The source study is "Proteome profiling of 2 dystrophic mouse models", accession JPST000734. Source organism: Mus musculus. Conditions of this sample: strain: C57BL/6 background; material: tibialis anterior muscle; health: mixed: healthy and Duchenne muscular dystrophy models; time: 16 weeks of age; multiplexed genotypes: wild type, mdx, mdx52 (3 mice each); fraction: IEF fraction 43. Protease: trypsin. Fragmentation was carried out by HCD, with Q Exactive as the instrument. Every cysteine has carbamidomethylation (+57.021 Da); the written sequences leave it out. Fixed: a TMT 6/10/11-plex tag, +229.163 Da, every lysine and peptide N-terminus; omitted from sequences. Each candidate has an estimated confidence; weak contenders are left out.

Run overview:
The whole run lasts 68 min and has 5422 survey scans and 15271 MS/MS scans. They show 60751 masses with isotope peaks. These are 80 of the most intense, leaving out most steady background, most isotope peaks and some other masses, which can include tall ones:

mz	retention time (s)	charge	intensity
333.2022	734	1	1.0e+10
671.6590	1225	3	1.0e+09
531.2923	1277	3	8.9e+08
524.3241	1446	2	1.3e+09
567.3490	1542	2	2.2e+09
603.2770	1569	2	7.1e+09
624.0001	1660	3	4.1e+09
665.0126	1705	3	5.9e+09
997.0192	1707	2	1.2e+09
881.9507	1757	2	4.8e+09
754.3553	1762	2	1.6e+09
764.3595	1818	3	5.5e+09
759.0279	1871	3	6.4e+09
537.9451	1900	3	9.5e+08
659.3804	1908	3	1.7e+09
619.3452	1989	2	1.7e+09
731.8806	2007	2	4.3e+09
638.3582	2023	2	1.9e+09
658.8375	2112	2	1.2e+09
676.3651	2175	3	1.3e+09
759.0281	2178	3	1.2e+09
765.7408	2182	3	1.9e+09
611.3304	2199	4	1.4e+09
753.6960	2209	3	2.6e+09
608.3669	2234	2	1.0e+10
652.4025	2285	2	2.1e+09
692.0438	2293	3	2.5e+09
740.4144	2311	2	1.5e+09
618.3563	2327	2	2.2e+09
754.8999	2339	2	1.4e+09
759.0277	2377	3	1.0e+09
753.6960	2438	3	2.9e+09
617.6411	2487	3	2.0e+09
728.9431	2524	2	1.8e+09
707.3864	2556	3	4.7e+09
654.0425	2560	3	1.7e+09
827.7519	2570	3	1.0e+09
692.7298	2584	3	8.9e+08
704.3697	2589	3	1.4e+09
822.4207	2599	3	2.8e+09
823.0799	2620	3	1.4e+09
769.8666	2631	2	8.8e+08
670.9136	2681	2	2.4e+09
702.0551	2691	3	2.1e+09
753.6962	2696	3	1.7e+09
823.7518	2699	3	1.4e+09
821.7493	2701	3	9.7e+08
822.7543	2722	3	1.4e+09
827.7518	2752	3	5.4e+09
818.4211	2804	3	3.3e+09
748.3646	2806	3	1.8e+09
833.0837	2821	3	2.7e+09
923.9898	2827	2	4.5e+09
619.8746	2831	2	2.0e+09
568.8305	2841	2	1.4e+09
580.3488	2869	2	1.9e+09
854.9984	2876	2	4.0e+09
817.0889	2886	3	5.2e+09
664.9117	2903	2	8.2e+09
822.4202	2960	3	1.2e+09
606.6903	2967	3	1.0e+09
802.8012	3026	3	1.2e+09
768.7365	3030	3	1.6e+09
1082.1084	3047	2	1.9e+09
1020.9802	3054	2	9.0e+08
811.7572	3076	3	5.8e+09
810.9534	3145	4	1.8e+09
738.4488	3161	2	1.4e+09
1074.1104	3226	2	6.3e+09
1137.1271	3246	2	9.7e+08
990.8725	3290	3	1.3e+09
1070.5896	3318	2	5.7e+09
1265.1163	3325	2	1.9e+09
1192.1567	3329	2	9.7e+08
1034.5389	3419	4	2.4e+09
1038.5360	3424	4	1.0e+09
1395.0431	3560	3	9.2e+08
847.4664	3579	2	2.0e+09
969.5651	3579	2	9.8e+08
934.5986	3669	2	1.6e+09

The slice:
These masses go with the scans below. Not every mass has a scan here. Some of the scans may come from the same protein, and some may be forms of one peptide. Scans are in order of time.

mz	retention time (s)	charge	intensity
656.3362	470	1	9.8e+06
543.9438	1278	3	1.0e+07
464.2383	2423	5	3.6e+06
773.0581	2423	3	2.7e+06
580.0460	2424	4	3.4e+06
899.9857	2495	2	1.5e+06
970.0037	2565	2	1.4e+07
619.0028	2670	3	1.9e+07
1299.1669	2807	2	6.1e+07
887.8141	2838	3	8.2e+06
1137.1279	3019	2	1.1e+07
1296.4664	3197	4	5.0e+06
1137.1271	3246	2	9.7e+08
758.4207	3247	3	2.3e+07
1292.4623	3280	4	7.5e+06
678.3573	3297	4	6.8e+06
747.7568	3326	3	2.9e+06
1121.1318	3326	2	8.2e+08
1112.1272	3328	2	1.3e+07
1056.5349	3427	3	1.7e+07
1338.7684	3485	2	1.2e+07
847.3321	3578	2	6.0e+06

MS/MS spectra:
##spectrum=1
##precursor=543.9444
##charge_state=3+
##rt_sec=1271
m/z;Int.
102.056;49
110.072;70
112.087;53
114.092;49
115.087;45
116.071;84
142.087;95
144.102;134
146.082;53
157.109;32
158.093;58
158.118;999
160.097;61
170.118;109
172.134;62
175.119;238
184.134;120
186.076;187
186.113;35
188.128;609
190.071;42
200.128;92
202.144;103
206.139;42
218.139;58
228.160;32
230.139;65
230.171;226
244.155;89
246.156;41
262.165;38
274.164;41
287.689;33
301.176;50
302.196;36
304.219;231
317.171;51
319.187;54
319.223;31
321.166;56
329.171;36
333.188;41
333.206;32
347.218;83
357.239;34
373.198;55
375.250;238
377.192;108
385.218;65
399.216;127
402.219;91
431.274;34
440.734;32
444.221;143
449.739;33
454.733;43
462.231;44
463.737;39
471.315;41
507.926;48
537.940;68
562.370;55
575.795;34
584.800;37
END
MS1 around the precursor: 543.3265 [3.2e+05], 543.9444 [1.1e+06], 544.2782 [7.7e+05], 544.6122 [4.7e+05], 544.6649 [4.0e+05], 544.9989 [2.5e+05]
Assigned peaks: {"175.119": "y1", "246.156": "y2", "333.188": "y3", "462.231": "y4", "402.219": "b2", "463.737": "b4++", "584.800": "b6++", "157.109": "y1-H2O", "158.093": "y1-NH3", "444.221": "y4-H2O", "454.733": "b4-H2O++", "575.795": "b6-H2O++", "537.940": "parent-H2O+++", "102.056": "immonium E", "112.087": "immonium R-NH3", "230.171": "whole tag"}
ID: GDKEIEESAR plus a calcium ion in place of two protons (+37.947 Da), site not determined
Assignment confidence: about even, 40%
Protein: Titin (Ttn, A2ASS6), if the peptide is right

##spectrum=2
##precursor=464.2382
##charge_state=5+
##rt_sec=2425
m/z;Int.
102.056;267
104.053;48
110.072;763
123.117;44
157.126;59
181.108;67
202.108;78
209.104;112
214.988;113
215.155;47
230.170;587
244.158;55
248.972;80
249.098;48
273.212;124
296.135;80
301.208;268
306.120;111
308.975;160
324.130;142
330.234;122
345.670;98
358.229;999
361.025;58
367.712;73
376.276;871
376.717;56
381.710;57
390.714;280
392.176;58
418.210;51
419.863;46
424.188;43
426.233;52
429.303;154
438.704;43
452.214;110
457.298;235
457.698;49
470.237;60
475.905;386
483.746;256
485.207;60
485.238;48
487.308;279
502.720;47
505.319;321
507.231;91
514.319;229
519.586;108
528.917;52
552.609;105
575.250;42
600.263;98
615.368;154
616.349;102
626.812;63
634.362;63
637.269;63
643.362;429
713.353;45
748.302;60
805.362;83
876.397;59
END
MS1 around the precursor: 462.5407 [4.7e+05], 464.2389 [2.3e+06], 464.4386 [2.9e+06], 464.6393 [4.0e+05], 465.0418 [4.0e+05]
Assigned peaks: {"376.276": "y1", "505.319": "y2", "634.362": "y3", "301.208": "b1", "358.229": "b2", "457.298": "b3", "514.319": "b4", "643.362": "b5", "390.714": "b6++", "426.233": "b7++", "502.720": "b8++", "487.308": "y2-H2O", "244.158": "y2-H2O++", "616.349": "y3-H2O", "381.710": "b6-H2O++", "273.212": "a1", "330.234": "a2", "429.303": "a3", "615.368": "a5", "181.108": "internal HA-CO", "209.104": "internal HA", "306.120": "internal GEH-H2O", "324.130": "internal GEH", "102.056": "immonium E", "104.053": "immonium M", "110.072": "immonium H", "230.170": "whole tag"}
ID: AGVGEHADVPGPVMVEEK and a calcium ion in place of two protons (+37.947 Da), position not fixed by the fragments
Assignment confidence: highly likely, 90%
Protein: Titin (Ttn, A2ASS6)

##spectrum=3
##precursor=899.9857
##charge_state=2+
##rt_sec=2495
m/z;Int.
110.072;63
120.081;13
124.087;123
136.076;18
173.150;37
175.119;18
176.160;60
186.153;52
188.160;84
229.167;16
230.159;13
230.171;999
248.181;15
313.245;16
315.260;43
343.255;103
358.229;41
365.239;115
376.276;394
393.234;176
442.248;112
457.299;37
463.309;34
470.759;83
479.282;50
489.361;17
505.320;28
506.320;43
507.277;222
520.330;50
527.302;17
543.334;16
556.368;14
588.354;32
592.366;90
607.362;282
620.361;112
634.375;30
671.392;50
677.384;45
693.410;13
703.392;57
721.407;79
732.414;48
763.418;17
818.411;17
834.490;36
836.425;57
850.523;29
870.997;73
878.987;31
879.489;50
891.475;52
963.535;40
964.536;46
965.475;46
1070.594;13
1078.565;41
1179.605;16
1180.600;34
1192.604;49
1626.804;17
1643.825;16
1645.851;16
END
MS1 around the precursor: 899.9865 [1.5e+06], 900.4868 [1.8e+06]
Assigned peaks: {"376.276": "y1", "463.309": "y2", "520.330": "y3", "607.362": "y4", "836.425": "y6", "965.475": "y7", "1078.565": "y8", "1179.605": "y9", "393.234": "b1", "507.277": "b2", "620.361": "b3", "721.407": "b4", "834.490": "b5", "963.535": "b6", "1192.604": "b8", "703.392": "b4-H2O", "365.239": "a1", "479.282": "a2", "592.366": "a3", "693.410": "a4", "891.475": "parent-NH3++", "136.076": "immonium Y", "230.171": "whole tag", "964.536": "b6 iso1"}
ID: YNLTLENN(+0.98)SGSK
Assignment confidence: highly likely, 95%
Protein: Titin (Ttn, A2ASS6)

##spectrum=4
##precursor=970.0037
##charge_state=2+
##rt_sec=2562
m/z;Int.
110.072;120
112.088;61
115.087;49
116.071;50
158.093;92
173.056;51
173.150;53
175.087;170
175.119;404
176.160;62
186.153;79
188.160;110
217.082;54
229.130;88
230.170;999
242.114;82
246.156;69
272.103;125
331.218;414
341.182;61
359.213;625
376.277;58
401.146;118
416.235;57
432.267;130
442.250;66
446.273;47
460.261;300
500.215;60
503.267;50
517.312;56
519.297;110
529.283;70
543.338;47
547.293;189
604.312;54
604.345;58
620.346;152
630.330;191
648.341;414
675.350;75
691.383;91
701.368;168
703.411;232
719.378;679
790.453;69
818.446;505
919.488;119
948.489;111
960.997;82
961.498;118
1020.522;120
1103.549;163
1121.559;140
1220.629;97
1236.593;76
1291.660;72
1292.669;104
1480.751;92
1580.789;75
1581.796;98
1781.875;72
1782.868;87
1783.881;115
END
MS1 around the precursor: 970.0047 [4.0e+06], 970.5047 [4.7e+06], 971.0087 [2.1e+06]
Assigned peaks: {"175.119": "y1", "246.156": "y2", "446.273": "y4", "517.312": "y5", "604.345": "y6", "703.411": "y7", "919.488": "y9", "1121.559": "y10", "1220.629": "y11", "1291.660": "y12", "1580.789": "y15", "359.213": "b1", "460.261": "b2", "547.293": "b3", "648.341": "b4", "719.378": "b5", "818.446": "b6", "1020.522": "b7", "1236.593": "b9", "158.093": "y1-NH3", "229.130": "y2-NH3", "1103.549": "y10-H2O", "442.250": "b2-H2O", "529.283": "b3-H2O", "630.330": "b4-H2O", "701.368": "b5-H2O", "331.218": "a1", "432.267": "a2", "519.297": "a3", "620.346": "a4", "691.383": "a5", "790.453": "a6", "960.997": "parent-H2O++", "961.498": "parent-NH3++", "217.082": "internal SE", "112.088": "immonium R-NH3", "230.170": "whole tag", "1292.669": "y12 iso1", "1581.796": "y15 iso1"}
ID: ETSTAVW(+15.99)SEVSATVAR
Assignment confidence: highly likely, 90%
Protein: Titin (Ttn, A2ASS6)

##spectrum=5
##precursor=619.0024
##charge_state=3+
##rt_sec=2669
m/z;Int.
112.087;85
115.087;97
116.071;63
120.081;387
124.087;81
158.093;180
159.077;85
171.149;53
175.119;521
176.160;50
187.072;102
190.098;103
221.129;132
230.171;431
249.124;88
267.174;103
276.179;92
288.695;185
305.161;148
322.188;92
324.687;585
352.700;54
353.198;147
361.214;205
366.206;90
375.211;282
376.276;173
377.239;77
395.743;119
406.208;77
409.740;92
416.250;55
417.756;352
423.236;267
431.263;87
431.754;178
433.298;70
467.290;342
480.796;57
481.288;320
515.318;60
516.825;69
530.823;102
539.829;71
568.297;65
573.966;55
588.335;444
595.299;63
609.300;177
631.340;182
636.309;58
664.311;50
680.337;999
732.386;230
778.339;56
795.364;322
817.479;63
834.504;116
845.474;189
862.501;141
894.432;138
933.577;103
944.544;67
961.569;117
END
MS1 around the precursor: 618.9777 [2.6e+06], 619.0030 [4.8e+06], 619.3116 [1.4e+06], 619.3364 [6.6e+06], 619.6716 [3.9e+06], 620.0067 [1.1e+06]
Assigned peaks: {"175.119": "y1", "322.188": "y2", "423.236": "y3", "609.300": "y5", "680.337": "y6", "795.364": "y7", "894.432": "y8", "377.239": "b1", "267.174": "b2++", "324.687": "b3++", "375.211": "b4++", "862.501": "b5", "431.754": "b5++", "961.569": "b6", "481.288": "b6++", "530.823": "b7++", "588.335": "b8++", "158.093": "y1-NH3", "305.161": "y2-NH3", "406.208": "y3-NH3", "778.339": "y7-NH3", "631.340": "b3-NH3", "732.386": "b4-NH3", "366.206": "b4-H2O++", "845.474": "b5-NH3", "944.544": "b6-NH3", "834.504": "a5", "933.577": "a6", "159.077": "internal N(+0.98)A-CO", "187.072": "internal N(+0.98)A", "221.129": "internal TF-CO", "249.124": "internal TF", "112.087": "immonium R-NH3", "120.081": "immonium F", "230.171": "whole tag"}
ID: FRDTIVVN(+0.98)AGETFR
Assignment confidence: almost certain, 99%
Protein: Titin (Ttn, A2ASS6)

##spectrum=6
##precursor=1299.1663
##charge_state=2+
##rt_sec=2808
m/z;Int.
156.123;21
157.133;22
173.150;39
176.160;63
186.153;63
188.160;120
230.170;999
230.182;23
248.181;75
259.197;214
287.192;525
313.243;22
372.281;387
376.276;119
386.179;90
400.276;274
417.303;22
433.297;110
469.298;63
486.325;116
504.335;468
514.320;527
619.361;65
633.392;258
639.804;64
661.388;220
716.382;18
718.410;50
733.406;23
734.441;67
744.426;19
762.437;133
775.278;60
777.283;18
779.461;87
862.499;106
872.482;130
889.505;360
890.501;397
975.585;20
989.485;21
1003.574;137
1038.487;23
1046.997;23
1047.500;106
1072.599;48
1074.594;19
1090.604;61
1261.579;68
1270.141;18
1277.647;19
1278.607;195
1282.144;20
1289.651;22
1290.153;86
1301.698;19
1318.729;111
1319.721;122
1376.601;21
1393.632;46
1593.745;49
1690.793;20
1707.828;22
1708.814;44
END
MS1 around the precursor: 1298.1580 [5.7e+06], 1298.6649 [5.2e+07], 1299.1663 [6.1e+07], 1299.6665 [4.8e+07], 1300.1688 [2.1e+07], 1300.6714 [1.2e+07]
Assigned peaks: {"376.276": "y1", "433.297": "y2", "504.335": "y3", "619.361": "y4", "733.406": "y5", "889.505": "y6", "1278.607": "y9", "639.804": "y9++", "1393.632": "y10", "1593.745": "y12", "287.192": "b1", "400.276": "b2", "514.320": "b3", "661.388": "b4", "762.437": "b5", "890.501": "b6", "1003.574": "b7", "1090.604": "b8", "1318.729": "b10", "1707.828": "b13", "989.485": "b15++", "1046.997": "b16++", "716.382": "y5-NH3", "1261.579": "y9-NH3", "1376.601": "y10-NH3", "744.426": "b5-H2O", "872.482": "b6-H2O", "1072.599": "b8-H2O", "1301.698": "b10-NH3", "1690.793": "b13-NH3", "1038.487": "b16-NH3++", "259.197": "a1", "372.281": "a2", "486.325": "a3", "633.392": "a4", "734.441": "a5", "862.499": "a6", "975.585": "a7", "1289.651": "parent-H2O++", "1290.153": "parent-NH3++", "386.179": "internal DRN", "230.170": "whole tag", "1047.500": "b16++ iso1", "1319.721": "b10 iso1"}
ID: GINFTQLSIDNCDRNDAGK picked at isotope +1
Assignment confidence: almost certain, 99%
Protein: Titin (Ttn, A2ASS6)

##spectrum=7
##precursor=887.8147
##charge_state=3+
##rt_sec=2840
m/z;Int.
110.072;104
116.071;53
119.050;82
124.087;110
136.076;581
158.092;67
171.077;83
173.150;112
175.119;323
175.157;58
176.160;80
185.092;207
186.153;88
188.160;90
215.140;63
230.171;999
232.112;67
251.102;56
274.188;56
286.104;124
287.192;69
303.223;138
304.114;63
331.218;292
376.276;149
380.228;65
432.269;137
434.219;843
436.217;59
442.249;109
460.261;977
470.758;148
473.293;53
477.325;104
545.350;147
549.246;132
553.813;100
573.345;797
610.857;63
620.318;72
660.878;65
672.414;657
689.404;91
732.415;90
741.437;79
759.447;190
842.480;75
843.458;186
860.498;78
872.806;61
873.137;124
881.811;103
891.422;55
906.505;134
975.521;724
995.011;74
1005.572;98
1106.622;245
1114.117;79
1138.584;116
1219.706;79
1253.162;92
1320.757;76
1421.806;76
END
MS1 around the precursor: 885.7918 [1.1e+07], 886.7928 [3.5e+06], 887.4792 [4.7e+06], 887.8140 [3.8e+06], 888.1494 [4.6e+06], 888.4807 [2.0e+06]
Assigned peaks: {"175.119": "y1", "274.188": "y2", "434.219": "y3", "549.246": "y4", "906.505": "y5", "1005.572": "y6", "1106.622": "y7", "553.813": "y7++", "1219.706": "y8", "1320.757": "y9", "660.878": "y9++", "1421.806": "y10", "843.458": "y12++", "995.011": "y15++", "331.218": "b1", "460.261": "b2", "573.345": "b3", "672.414": "b4", "759.447": "b5", "860.498": "b6", "975.521": "b7", "1138.584": "b8", "1114.117": "b16++", "158.092": "y1-NH3", "442.249": "b2-H2O", "741.437": "b5-H2O", "842.480": "b6-H2O", "303.223": "a1", "432.269": "a2", "545.350": "a3", "881.811": "parent-NH3+++", "215.140": "internal TL", "286.104": "internal STD-H2O", "304.114": "internal STD", "473.293": "internal KD", "136.076": "immonium Y", "230.171": "whole tag"}
ID: TEIVSTDYTTTLTVKDCVR picked at isotope +1
Assignment confidence: almost certain, 99%
Protein: Titin (Ttn, A2ASS6)

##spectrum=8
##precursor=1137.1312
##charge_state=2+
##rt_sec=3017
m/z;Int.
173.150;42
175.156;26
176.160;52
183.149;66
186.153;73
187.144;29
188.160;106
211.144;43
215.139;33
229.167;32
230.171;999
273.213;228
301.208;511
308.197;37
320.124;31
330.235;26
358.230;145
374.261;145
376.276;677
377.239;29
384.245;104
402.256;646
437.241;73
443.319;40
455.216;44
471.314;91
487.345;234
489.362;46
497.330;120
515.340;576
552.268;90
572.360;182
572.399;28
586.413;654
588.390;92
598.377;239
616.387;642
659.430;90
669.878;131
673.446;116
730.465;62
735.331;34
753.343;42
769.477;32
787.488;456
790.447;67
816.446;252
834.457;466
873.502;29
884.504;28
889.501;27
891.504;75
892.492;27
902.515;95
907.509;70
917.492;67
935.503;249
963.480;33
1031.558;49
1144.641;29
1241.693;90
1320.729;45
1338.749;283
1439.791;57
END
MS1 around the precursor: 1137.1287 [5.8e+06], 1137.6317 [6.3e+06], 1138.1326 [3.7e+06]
Assigned peaks: {"376.276": "y1", "489.362": "y2", "586.413": "y3", "673.446": "y4", "730.465": "y5", "787.488": "y6", "902.515": "y7", "1031.558": "y8", "1144.641": "y9", "1241.693": "y10", "1338.749": "y11", "669.878": "y11++", "1439.791": "y12", "301.208": "b1", "402.256": "b2", "515.340": "b3", "616.387": "b4", "834.457": "b5", "935.503": "b6", "769.477": "y6-H2O", "884.504": "y7-H2O", "1320.729": "y11-H2O", "384.245": "b2-H2O", "497.330": "b3-H2O", "598.377": "b4-H2O", "816.446": "b5-H2O", "917.492": "b6-H2O", "273.213": "a1", "374.261": "a2", "487.345": "a3", "588.390": "a4", "907.509": "a6", "183.149": "internal PL-CO", "187.144": "internal TL-CO", "211.144": "internal PL", "215.139": "internal TL", "308.197": "internal PPL", "320.124": "internal TW(+31.99)", "437.241": "internal PPLE", "455.216": "internal PLED", "552.268": "internal PPLED", "230.171": "whole tag"}
ID: ATLTW(+31.99)TPPLEDGGSPIK
Assignment confidence: highly likely, 90%
Protein: Titin (Ttn, A2ASS6)

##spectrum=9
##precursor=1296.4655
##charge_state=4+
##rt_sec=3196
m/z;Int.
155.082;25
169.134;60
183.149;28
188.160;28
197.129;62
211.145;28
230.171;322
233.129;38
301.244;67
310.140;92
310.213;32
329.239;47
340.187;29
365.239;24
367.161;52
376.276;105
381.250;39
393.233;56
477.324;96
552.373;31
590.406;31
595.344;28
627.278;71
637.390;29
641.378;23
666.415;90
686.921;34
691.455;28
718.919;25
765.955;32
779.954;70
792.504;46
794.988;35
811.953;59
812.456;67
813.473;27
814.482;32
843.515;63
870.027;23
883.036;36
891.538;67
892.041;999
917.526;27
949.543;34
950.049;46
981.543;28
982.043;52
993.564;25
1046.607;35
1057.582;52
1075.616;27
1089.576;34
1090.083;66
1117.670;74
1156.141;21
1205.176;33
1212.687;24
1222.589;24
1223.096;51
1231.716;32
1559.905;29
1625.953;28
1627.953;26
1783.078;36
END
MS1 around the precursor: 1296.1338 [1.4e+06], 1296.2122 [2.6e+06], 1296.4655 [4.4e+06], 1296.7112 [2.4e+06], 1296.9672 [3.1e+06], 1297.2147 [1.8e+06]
Assigned peaks: {"376.276": "y1", "477.324": "y2", "590.406": "y3", "691.455": "y4", "792.504": "y5", "1231.716": "y9", "794.988": "y10++", "843.515": "y11++", "1783.078": "y12", "892.041": "y12++", "1046.607": "y15++", "1205.176": "y18++", "329.239": "b1", "718.919": "b9++", "811.953": "b11++", "981.543": "b14++", "1089.576": "b16++", "883.036": "y12-H2O++", "301.244": "a1", "155.082": "internal GP", "169.134": "internal PV-CO", "183.149": "internal PL-CO", "197.129": "internal PV", "211.145": "internal PL", "310.140": "internal PPD", "310.213": "internal PVL", "340.187": "internal EPL", "367.161": "internal GPPD", "381.250": "internal PVLA", "552.373": "internal PPK", "595.344": "internal PVLAVD", "627.278": "internal PYGPPD", "666.415": "internal PPKN", "230.171": "whole tag", "812.456": "b11++ iso1", "982.043": "b14++ iso1", "1090.083": "b16++ iso1"}
ID: VM(+15.99)AVNKYGVGEPLESEPVLAVDPYGPPDPPKNPEVTTITK picked at isotope +2
Assignment confidence: highly likely, 90%
Protein: Titin (Ttn, A2ASS6)

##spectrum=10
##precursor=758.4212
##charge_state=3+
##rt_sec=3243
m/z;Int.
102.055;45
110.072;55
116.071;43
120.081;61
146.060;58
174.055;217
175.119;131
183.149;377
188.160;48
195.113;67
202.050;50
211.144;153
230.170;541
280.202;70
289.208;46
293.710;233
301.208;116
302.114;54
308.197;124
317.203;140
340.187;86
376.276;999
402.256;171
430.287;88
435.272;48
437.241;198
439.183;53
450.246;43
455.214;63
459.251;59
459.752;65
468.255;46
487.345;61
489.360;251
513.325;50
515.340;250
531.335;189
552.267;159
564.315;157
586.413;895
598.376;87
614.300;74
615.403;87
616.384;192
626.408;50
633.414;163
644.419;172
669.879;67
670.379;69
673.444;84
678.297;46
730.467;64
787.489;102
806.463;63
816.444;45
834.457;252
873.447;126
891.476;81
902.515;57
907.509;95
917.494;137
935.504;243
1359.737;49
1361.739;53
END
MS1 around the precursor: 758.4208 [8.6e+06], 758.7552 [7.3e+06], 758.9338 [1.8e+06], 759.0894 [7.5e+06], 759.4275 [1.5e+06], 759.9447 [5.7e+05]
The same neutral mass as scan 8, at another charge, but 4 min later. The peaks in common include scan 8's y1, y2, y3, y4, y5, y6, y7 and y11++.
Assigned peaks: {"376.276": "y1", "489.360": "y2", "586.413": "y3", "293.710": "y3++", "673.444": "y4", "730.467": "y5", "787.489": "y6", "902.515": "y7", "669.879": "y11++", "301.208": "b1", "402.256": "b2", "515.340": "b3", "616.384": "b4", "834.457": "b5", "935.504": "b6", "564.315": "y9-NH3++", "598.376": "b4-H2O", "816.444": "b5-H2O", "917.494": "b6-H2O", "487.345": "a3", "806.463": "a5", "907.509": "a6", "183.149": "internal PL-CO", "195.113": "internal PP", "211.144": "internal PL", "308.197": "internal PPL", "340.187": "internal PLE", "437.241": "internal PPLE", "455.214": "internal PLED", "552.267": "internal PPLED", "102.055": "immonium E", "230.170": "whole tag", "670.379": "y11++ iso1"}
ID: ATLTW(+31.99)TPPLEDGGSPIK
Assignment confidence: highly likely, 90%
Protein: Titin (Ttn, A2ASS6)

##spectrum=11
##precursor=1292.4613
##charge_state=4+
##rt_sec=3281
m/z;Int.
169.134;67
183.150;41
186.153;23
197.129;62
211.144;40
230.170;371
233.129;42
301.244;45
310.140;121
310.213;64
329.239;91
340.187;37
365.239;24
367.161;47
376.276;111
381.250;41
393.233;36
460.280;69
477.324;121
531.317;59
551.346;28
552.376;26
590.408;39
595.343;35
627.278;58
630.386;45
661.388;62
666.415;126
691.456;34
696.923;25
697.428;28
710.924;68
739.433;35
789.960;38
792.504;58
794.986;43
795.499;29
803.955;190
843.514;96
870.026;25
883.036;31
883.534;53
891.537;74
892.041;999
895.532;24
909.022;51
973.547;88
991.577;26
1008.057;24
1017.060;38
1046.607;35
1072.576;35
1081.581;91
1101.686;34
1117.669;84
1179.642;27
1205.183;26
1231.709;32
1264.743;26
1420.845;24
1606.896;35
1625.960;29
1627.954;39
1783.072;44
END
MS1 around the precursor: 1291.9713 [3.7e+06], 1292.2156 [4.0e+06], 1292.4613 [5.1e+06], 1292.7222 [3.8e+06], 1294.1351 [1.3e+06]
Assigned peaks: {"376.276": "y1", "477.324": "y2", "590.408": "y3", "691.456": "y4", "792.504": "y5", "1117.669": "y8", "1231.709": "y9", "794.986": "y10++", "843.514": "y11++", "1783.072": "y12", "892.041": "y12++", "1046.607": "y15++", "1205.183": "y18++", "329.239": "b1", "460.280": "b2", "531.317": "b3", "630.386": "b4", "1101.686": "b6", "551.346": "b6++", "1264.743": "b7", "661.388": "b8++", "1420.845": "b9", "710.924": "b9++", "739.433": "b10++", "1606.896": "b11", "803.955": "b11++", "909.022": "b13++", "973.547": "b14++", "1017.060": "b15++", "1081.581": "b16++", "1179.642": "b18++", "883.036": "y12-H2O++", "883.534": "y12-NH3++", "1008.057": "b15-H2O++", "1072.576": "b16-H2O++", "301.244": "a1", "169.134": "internal PV-CO", "183.150": "internal PL-CO", "197.129": "internal PV", "211.144": "internal PL", "310.140": "internal PPD", "310.213": "internal PVL", "340.187": "internal EPL", "367.161": "internal GPPD", "381.250": "internal PVLA", "595.343": "internal PVLAVD", "627.278": "internal PYGPPD", "666.415": "internal PPKN", "230.170": "whole tag"}
ID: VMAVNKYGVGEPLESEPVLAVDPYGPPDPPKNPEVTTITK picked at isotope +2
Assignment confidence: almost certain, 99%
Protein: Titin (Ttn, A2ASS6)

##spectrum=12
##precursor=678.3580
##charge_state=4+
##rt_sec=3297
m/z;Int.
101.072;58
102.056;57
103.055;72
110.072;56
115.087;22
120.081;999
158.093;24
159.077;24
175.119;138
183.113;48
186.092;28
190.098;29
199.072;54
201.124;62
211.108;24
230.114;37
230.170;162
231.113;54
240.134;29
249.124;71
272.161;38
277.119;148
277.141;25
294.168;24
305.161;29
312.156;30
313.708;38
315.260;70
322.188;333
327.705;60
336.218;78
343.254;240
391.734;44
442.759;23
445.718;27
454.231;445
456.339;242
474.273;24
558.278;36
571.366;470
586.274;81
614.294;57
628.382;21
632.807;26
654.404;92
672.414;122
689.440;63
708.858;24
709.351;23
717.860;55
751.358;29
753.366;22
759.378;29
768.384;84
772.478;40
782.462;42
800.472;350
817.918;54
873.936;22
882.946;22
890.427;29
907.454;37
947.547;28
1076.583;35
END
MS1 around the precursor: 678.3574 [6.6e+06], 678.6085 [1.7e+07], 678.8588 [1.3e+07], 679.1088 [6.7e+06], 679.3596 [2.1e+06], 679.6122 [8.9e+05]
Assigned peaks: {"175.119": "y1", "322.188": "y2", "614.294": "y4", "907.454": "y6", "454.231": "y6++", "632.807": "y9++", "717.860": "y11++", "768.384": "y12++", "817.918": "y13++", "343.254": "b1", "456.339": "b2", "571.366": "b3", "672.414": "b4", "800.472": "b5", "947.547": "b6", "1076.583": "b7", "158.093": "y1-NH3", "305.161": "y2-NH3", "753.366": "y5-NH3", "890.427": "y6-NH3", "445.718": "y6-NH3++", "708.858": "y11-H2O++", "709.351": "y11-NH3++", "759.378": "y12-H2O++", "654.404": "b4-H2O", "782.462": "b5-H2O", "315.260": "a1", "772.478": "a5", "159.077": "internal TG", "183.113": "internal VT-H2O", "201.124": "internal VT", "230.114": "internal TQ", "249.124": "internal FE-CO", "272.161": "internal TGL", "277.119": "internal FE", "294.168": "internal HR", "586.274": "internal HRYE", "101.072": "immonium Q", "102.056": "immonium E", "110.072": "immonium H", "120.081": "immonium F", "230.170": "whole tag"}
ID: IIDTQFEVTGLLEDHRYEFR
Assignment confidence: almost certain, 99%
Protein: Titin (Ttn, A2ASS6)

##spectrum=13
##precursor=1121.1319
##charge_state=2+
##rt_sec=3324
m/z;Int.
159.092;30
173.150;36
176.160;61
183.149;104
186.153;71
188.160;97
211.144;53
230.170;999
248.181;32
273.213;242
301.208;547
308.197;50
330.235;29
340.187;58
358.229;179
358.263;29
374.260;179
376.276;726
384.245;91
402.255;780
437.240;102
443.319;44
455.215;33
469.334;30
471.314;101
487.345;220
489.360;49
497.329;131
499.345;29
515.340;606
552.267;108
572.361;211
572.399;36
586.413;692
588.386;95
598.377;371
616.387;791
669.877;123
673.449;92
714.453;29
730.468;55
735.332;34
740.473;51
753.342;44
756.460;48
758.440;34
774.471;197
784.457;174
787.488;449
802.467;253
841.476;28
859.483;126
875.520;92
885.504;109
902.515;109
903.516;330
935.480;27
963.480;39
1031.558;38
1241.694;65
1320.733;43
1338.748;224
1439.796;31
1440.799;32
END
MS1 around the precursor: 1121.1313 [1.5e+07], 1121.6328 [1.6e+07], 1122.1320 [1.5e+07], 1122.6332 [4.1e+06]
Compared with scan 10, the neutral mass is about 31.99 Da lighter. Shared peaks include that scan's y1, y2, y3, y4, y5, y6, y7 and y11++. Shifted by that mass: that scan's b5 to 802.467, b6 to 903.516.
Assigned peaks: {"376.276": "y1", "489.360": "y2", "586.413": "y3", "673.449": "y4", "730.468": "y5", "787.488": "y6", "902.515": "y7", "1031.558": "y8", "1241.694": "y10", "1338.748": "y11", "669.877": "y11++", "1439.796": "y12", "301.208": "b1", "402.255": "b2", "515.340": "b3", "616.387": "b4", "802.467": "b5", "903.516": "b6", "358.263": "y1-H2O", "1320.733": "y11-H2O", "384.245": "b2-H2O", "497.329": "b3-H2O", "598.377": "b4-H2O", "784.457": "b5-H2O", "885.504": "b6-H2O", "273.213": "a1", "374.260": "a2", "487.345": "a3", "774.471": "a5", "875.520": "a6", "183.149": "internal PL-CO", "211.144": "internal PL", "308.197": "internal PPL", "340.187": "internal PLE", "437.240": "internal PPLE", "455.215": "internal PLED", "552.267": "internal PPLED", "159.092": "immonium W", "230.170": "whole tag", "1440.799": "y12 iso1"}
ID: ATLTWTPPLEDGGSPIK
Assignment confidence: almost certain, 99%
Protein: Titin (Ttn, A2ASS6)

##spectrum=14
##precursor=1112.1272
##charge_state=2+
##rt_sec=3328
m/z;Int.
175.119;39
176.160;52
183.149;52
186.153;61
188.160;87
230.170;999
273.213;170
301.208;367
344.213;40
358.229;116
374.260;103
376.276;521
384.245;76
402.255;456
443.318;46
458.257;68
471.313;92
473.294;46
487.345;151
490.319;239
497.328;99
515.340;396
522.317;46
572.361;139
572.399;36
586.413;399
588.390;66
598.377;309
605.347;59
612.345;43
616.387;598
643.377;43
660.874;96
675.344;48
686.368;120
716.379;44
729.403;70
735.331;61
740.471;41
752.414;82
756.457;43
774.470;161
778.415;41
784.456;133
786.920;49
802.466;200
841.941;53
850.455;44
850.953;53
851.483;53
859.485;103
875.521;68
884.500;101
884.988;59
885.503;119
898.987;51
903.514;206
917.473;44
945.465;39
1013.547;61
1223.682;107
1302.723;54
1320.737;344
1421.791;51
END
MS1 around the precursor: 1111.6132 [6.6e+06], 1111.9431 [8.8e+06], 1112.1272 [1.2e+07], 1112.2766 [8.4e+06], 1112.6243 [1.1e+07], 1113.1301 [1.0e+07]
Against scan 13, this peptide measures about 18.01 Da lighter. Shared peaks include that scan's b1, b2, b3, b4, b5, b6, y1 and y3. Moved by the same mass, divided by the ion's charge: that scan's y7 to 884.500, y8 to 1013.547, y10 to 1223.682, y11 to 1320.737, y11++ to 660.874.
Assigned peaks: {"376.276": "y1", "586.413": "y3", "884.500": "y7", "1013.547": "y8", "1223.682": "y10", "612.345": "y10++", "1320.737": "y11", "660.874": "y11++", "1421.791": "y12", "301.208": "b1", "402.255": "b2", "515.340": "b3", "616.387": "b4", "802.466": "b5", "903.514": "b6", "1302.723": "y11-H2O", "384.245": "b2-H2O", "497.328": "b3-H2O", "598.377": "b4-H2O", "784.456": "b5-H2O", "885.503": "b6-H2O", "273.213": "a1", "374.260": "a2", "487.345": "a3", "588.390": "a4", "774.470": "a5", "875.521": "a6", "230.170": "whole tag"}
ID: ATLTWTPPLED(-18.01)GGSPIK
Assignment confidence: about even, 60%
Competing matches: ATLTWTPPLEDGGS(-18.01)PIK - less likely, 25%
The site of the modification is ambiguous.
Protein: Titin (Ttn, A2ASS6)

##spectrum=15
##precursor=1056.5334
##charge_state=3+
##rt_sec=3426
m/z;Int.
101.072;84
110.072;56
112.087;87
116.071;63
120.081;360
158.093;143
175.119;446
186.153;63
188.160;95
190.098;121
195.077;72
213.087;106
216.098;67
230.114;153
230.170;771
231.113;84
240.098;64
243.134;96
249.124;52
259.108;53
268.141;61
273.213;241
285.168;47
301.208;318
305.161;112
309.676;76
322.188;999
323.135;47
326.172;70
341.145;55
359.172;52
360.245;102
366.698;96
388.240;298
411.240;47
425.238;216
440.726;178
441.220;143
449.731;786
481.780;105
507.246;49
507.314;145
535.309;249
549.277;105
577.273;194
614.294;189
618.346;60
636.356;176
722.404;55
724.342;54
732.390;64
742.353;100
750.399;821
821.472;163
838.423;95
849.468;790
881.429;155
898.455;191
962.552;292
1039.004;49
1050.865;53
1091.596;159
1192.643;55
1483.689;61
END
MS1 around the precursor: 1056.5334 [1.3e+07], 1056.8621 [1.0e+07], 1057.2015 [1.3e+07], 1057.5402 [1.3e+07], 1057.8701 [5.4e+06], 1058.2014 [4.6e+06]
Assigned peaks: {"175.119": "y1", "322.188": "y2", "614.294": "y4", "898.455": "y6", "449.731": "y6++", "507.246": "y7++", "1039.004": "y17++", "301.208": "b1", "388.240": "b2", "535.309": "b3", "636.356": "b4", "750.399": "b5", "849.468": "b6", "962.552": "b7", "1091.596": "b8", "1192.643": "b9", "158.093": "y1-NH3", "305.161": "y2-NH3", "881.429": "y6-NH3", "440.726": "y6-H2O++", "441.220": "y6-NH3++", "1483.689": "y12-NH3", "618.346": "b4-H2O", "732.390": "b5-H2O", "273.213": "a1", "360.245": "a2", "507.314": "a3", "722.404": "a5", "821.472": "a6", "1050.865": "parent-NH3+++", "216.098": "internal TN", "230.114": "internal TQ", "231.113": "internal FT-H2O", "243.134": "internal IE", "249.124": "internal FT", "285.168": "internal QR", "577.273": "internal QRYE", "101.072": "immonium Q", "112.087": "immonium R-NH3", "120.081": "immonium F", "230.170": "whole tag"}
ID: ASFTNVIETQFTVSGLTEDQRYEFR
Assignment confidence: almost certain, 99%
Protein: Titin (Ttn, A2ASS6)

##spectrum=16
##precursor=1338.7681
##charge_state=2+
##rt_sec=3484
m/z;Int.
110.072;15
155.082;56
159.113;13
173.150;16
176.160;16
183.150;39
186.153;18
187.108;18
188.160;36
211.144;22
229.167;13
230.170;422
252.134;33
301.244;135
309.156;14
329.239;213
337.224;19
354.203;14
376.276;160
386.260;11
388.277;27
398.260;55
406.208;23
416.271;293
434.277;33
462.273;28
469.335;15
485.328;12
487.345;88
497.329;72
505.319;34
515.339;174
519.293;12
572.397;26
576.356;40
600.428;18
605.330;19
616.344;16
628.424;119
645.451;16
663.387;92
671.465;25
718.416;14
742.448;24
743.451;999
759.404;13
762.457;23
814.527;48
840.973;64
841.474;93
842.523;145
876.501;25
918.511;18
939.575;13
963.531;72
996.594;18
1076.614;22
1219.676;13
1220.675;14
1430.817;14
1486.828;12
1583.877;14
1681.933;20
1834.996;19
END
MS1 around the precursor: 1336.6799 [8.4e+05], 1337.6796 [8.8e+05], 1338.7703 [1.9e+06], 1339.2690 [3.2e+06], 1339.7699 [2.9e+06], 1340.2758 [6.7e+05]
Assigned peaks: {"376.276": "y1", "505.319": "y2", "576.356": "y3", "663.387": "y4", "762.457": "y5", "876.501": "y6", "963.531": "y7", "1076.614": "y8", "1219.676": "y9", "1486.828": "y12", "1583.877": "y13", "840.973": "y14++", "329.239": "b1", "416.271": "b2", "515.339": "b3", "628.424": "b4", "743.451": "b5", "842.523": "b6", "939.575": "b7", "996.594": "b8", "398.260": "b2-H2O", "497.329": "b3-H2O", "301.244": "a1", "388.277": "a2", "487.345": "a3", "600.428": "a4", "814.527": "a6", "155.082": "internal PG", "159.113": "internal SV-CO", "183.150": "internal PI-CO", "187.108": "internal SV", "211.144": "internal PI", "252.134": "internal PGP", "309.156": "internal GPPG", "354.203": "internal PIE(+14.02)", "406.208": "internal PGPPG", "462.273": "internal PPGPI", "605.330": "internal PPGPIE(+14.02)", "230.170": "whole tag", "841.474": "y14++ iso1", "1220.675": "y9 iso1"}
ID: VSVLDVPGPPGPIE(+14.02)ISNVSAEK
Assignment confidence: highly likely, 90%
Protein: Titin (Ttn, A2ASS6)

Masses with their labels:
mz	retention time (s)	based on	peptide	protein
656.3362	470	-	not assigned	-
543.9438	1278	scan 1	GDKEIEESAR with a calcium ion in place of two protons (+37.947 Da) (unlocalised) (only a guess)	Ttn, if the peptide is right
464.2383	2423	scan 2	AGVGEHADVPGPVMVEEK with a calcium ion in place of two protons (+37.947 Da); the site is not settled	Ttn
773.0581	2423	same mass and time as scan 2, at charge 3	AGVGEHADVPGPVMVEEK plus a calcium ion in place of two protons (+37.947 Da), site not determined	Ttn
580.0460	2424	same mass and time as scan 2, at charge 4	AGVGEHADVPGPVMVEEK + a calcium ion in place of two protons (+37.947 Da) (site open)	Ttn
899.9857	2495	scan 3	YNLTLENN(+0.98)SGSK	Ttn
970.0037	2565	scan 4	ETSTAVW(+15.99)SEVSATVAR	Ttn
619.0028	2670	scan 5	FRDTIVVN(+0.98)AGETFR	Ttn
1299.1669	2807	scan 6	GINFTQLSIDNCDRNDAGK picked at isotope +1	Ttn
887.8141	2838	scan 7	TEIVSTDYTTTLTVKDCVR picked at isotope +1	Ttn
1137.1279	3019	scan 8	ATLTW(+31.99)TPPLEDGGSPIK	Ttn
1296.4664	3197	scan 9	VM(+15.99)AVNKYGVGEPLESEPVLAVDPYGPPDPPKNPEVTTITK picked at isotope +2	Ttn
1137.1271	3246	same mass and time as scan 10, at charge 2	ATLTW(+31.99)TPPLEDGGSPIK	Ttn
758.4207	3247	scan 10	ATLTW(+31.99)TPPLEDGGSPIK	Ttn
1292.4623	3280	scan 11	VMAVNKYGVGEPLESEPVLAVDPYGPPDPPKNPEVTTITK picked at isotope +2	Ttn
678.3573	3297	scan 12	IIDTQFEVTGLLEDHRYEFR	Ttn
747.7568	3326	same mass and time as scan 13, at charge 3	ATLTWTPPLEDGGSPIK	Ttn
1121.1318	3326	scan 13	ATLTWTPPLEDGGSPIK	Ttn
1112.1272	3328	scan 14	ATLTWTPPLED(-18.01)GGSPIK (site uncertain)	Ttn
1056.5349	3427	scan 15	ASFTNVIETQFTVSGLTEDQRYEFR	Ttn
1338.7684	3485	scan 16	VSVLDVPGPPGPIE(+14.02)ISNVSAEK	Ttn
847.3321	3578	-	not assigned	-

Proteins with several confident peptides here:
- Scans 2, 3, 4, 5, 6, 7, 8, 9, 10, 11, 12, 13, 14, 15 and 16: 11 peptides of Titin (Ttn, A2ASS6). These scans cover residues 22256-22294, 23418-23457, 24282-24301, 24708-24725, 25359-25383, 25420-25433, 25863-25881, 26965-26976, 27625-27643 and 28400-28415 of its 35213 residues. Scan 1 may belong here too.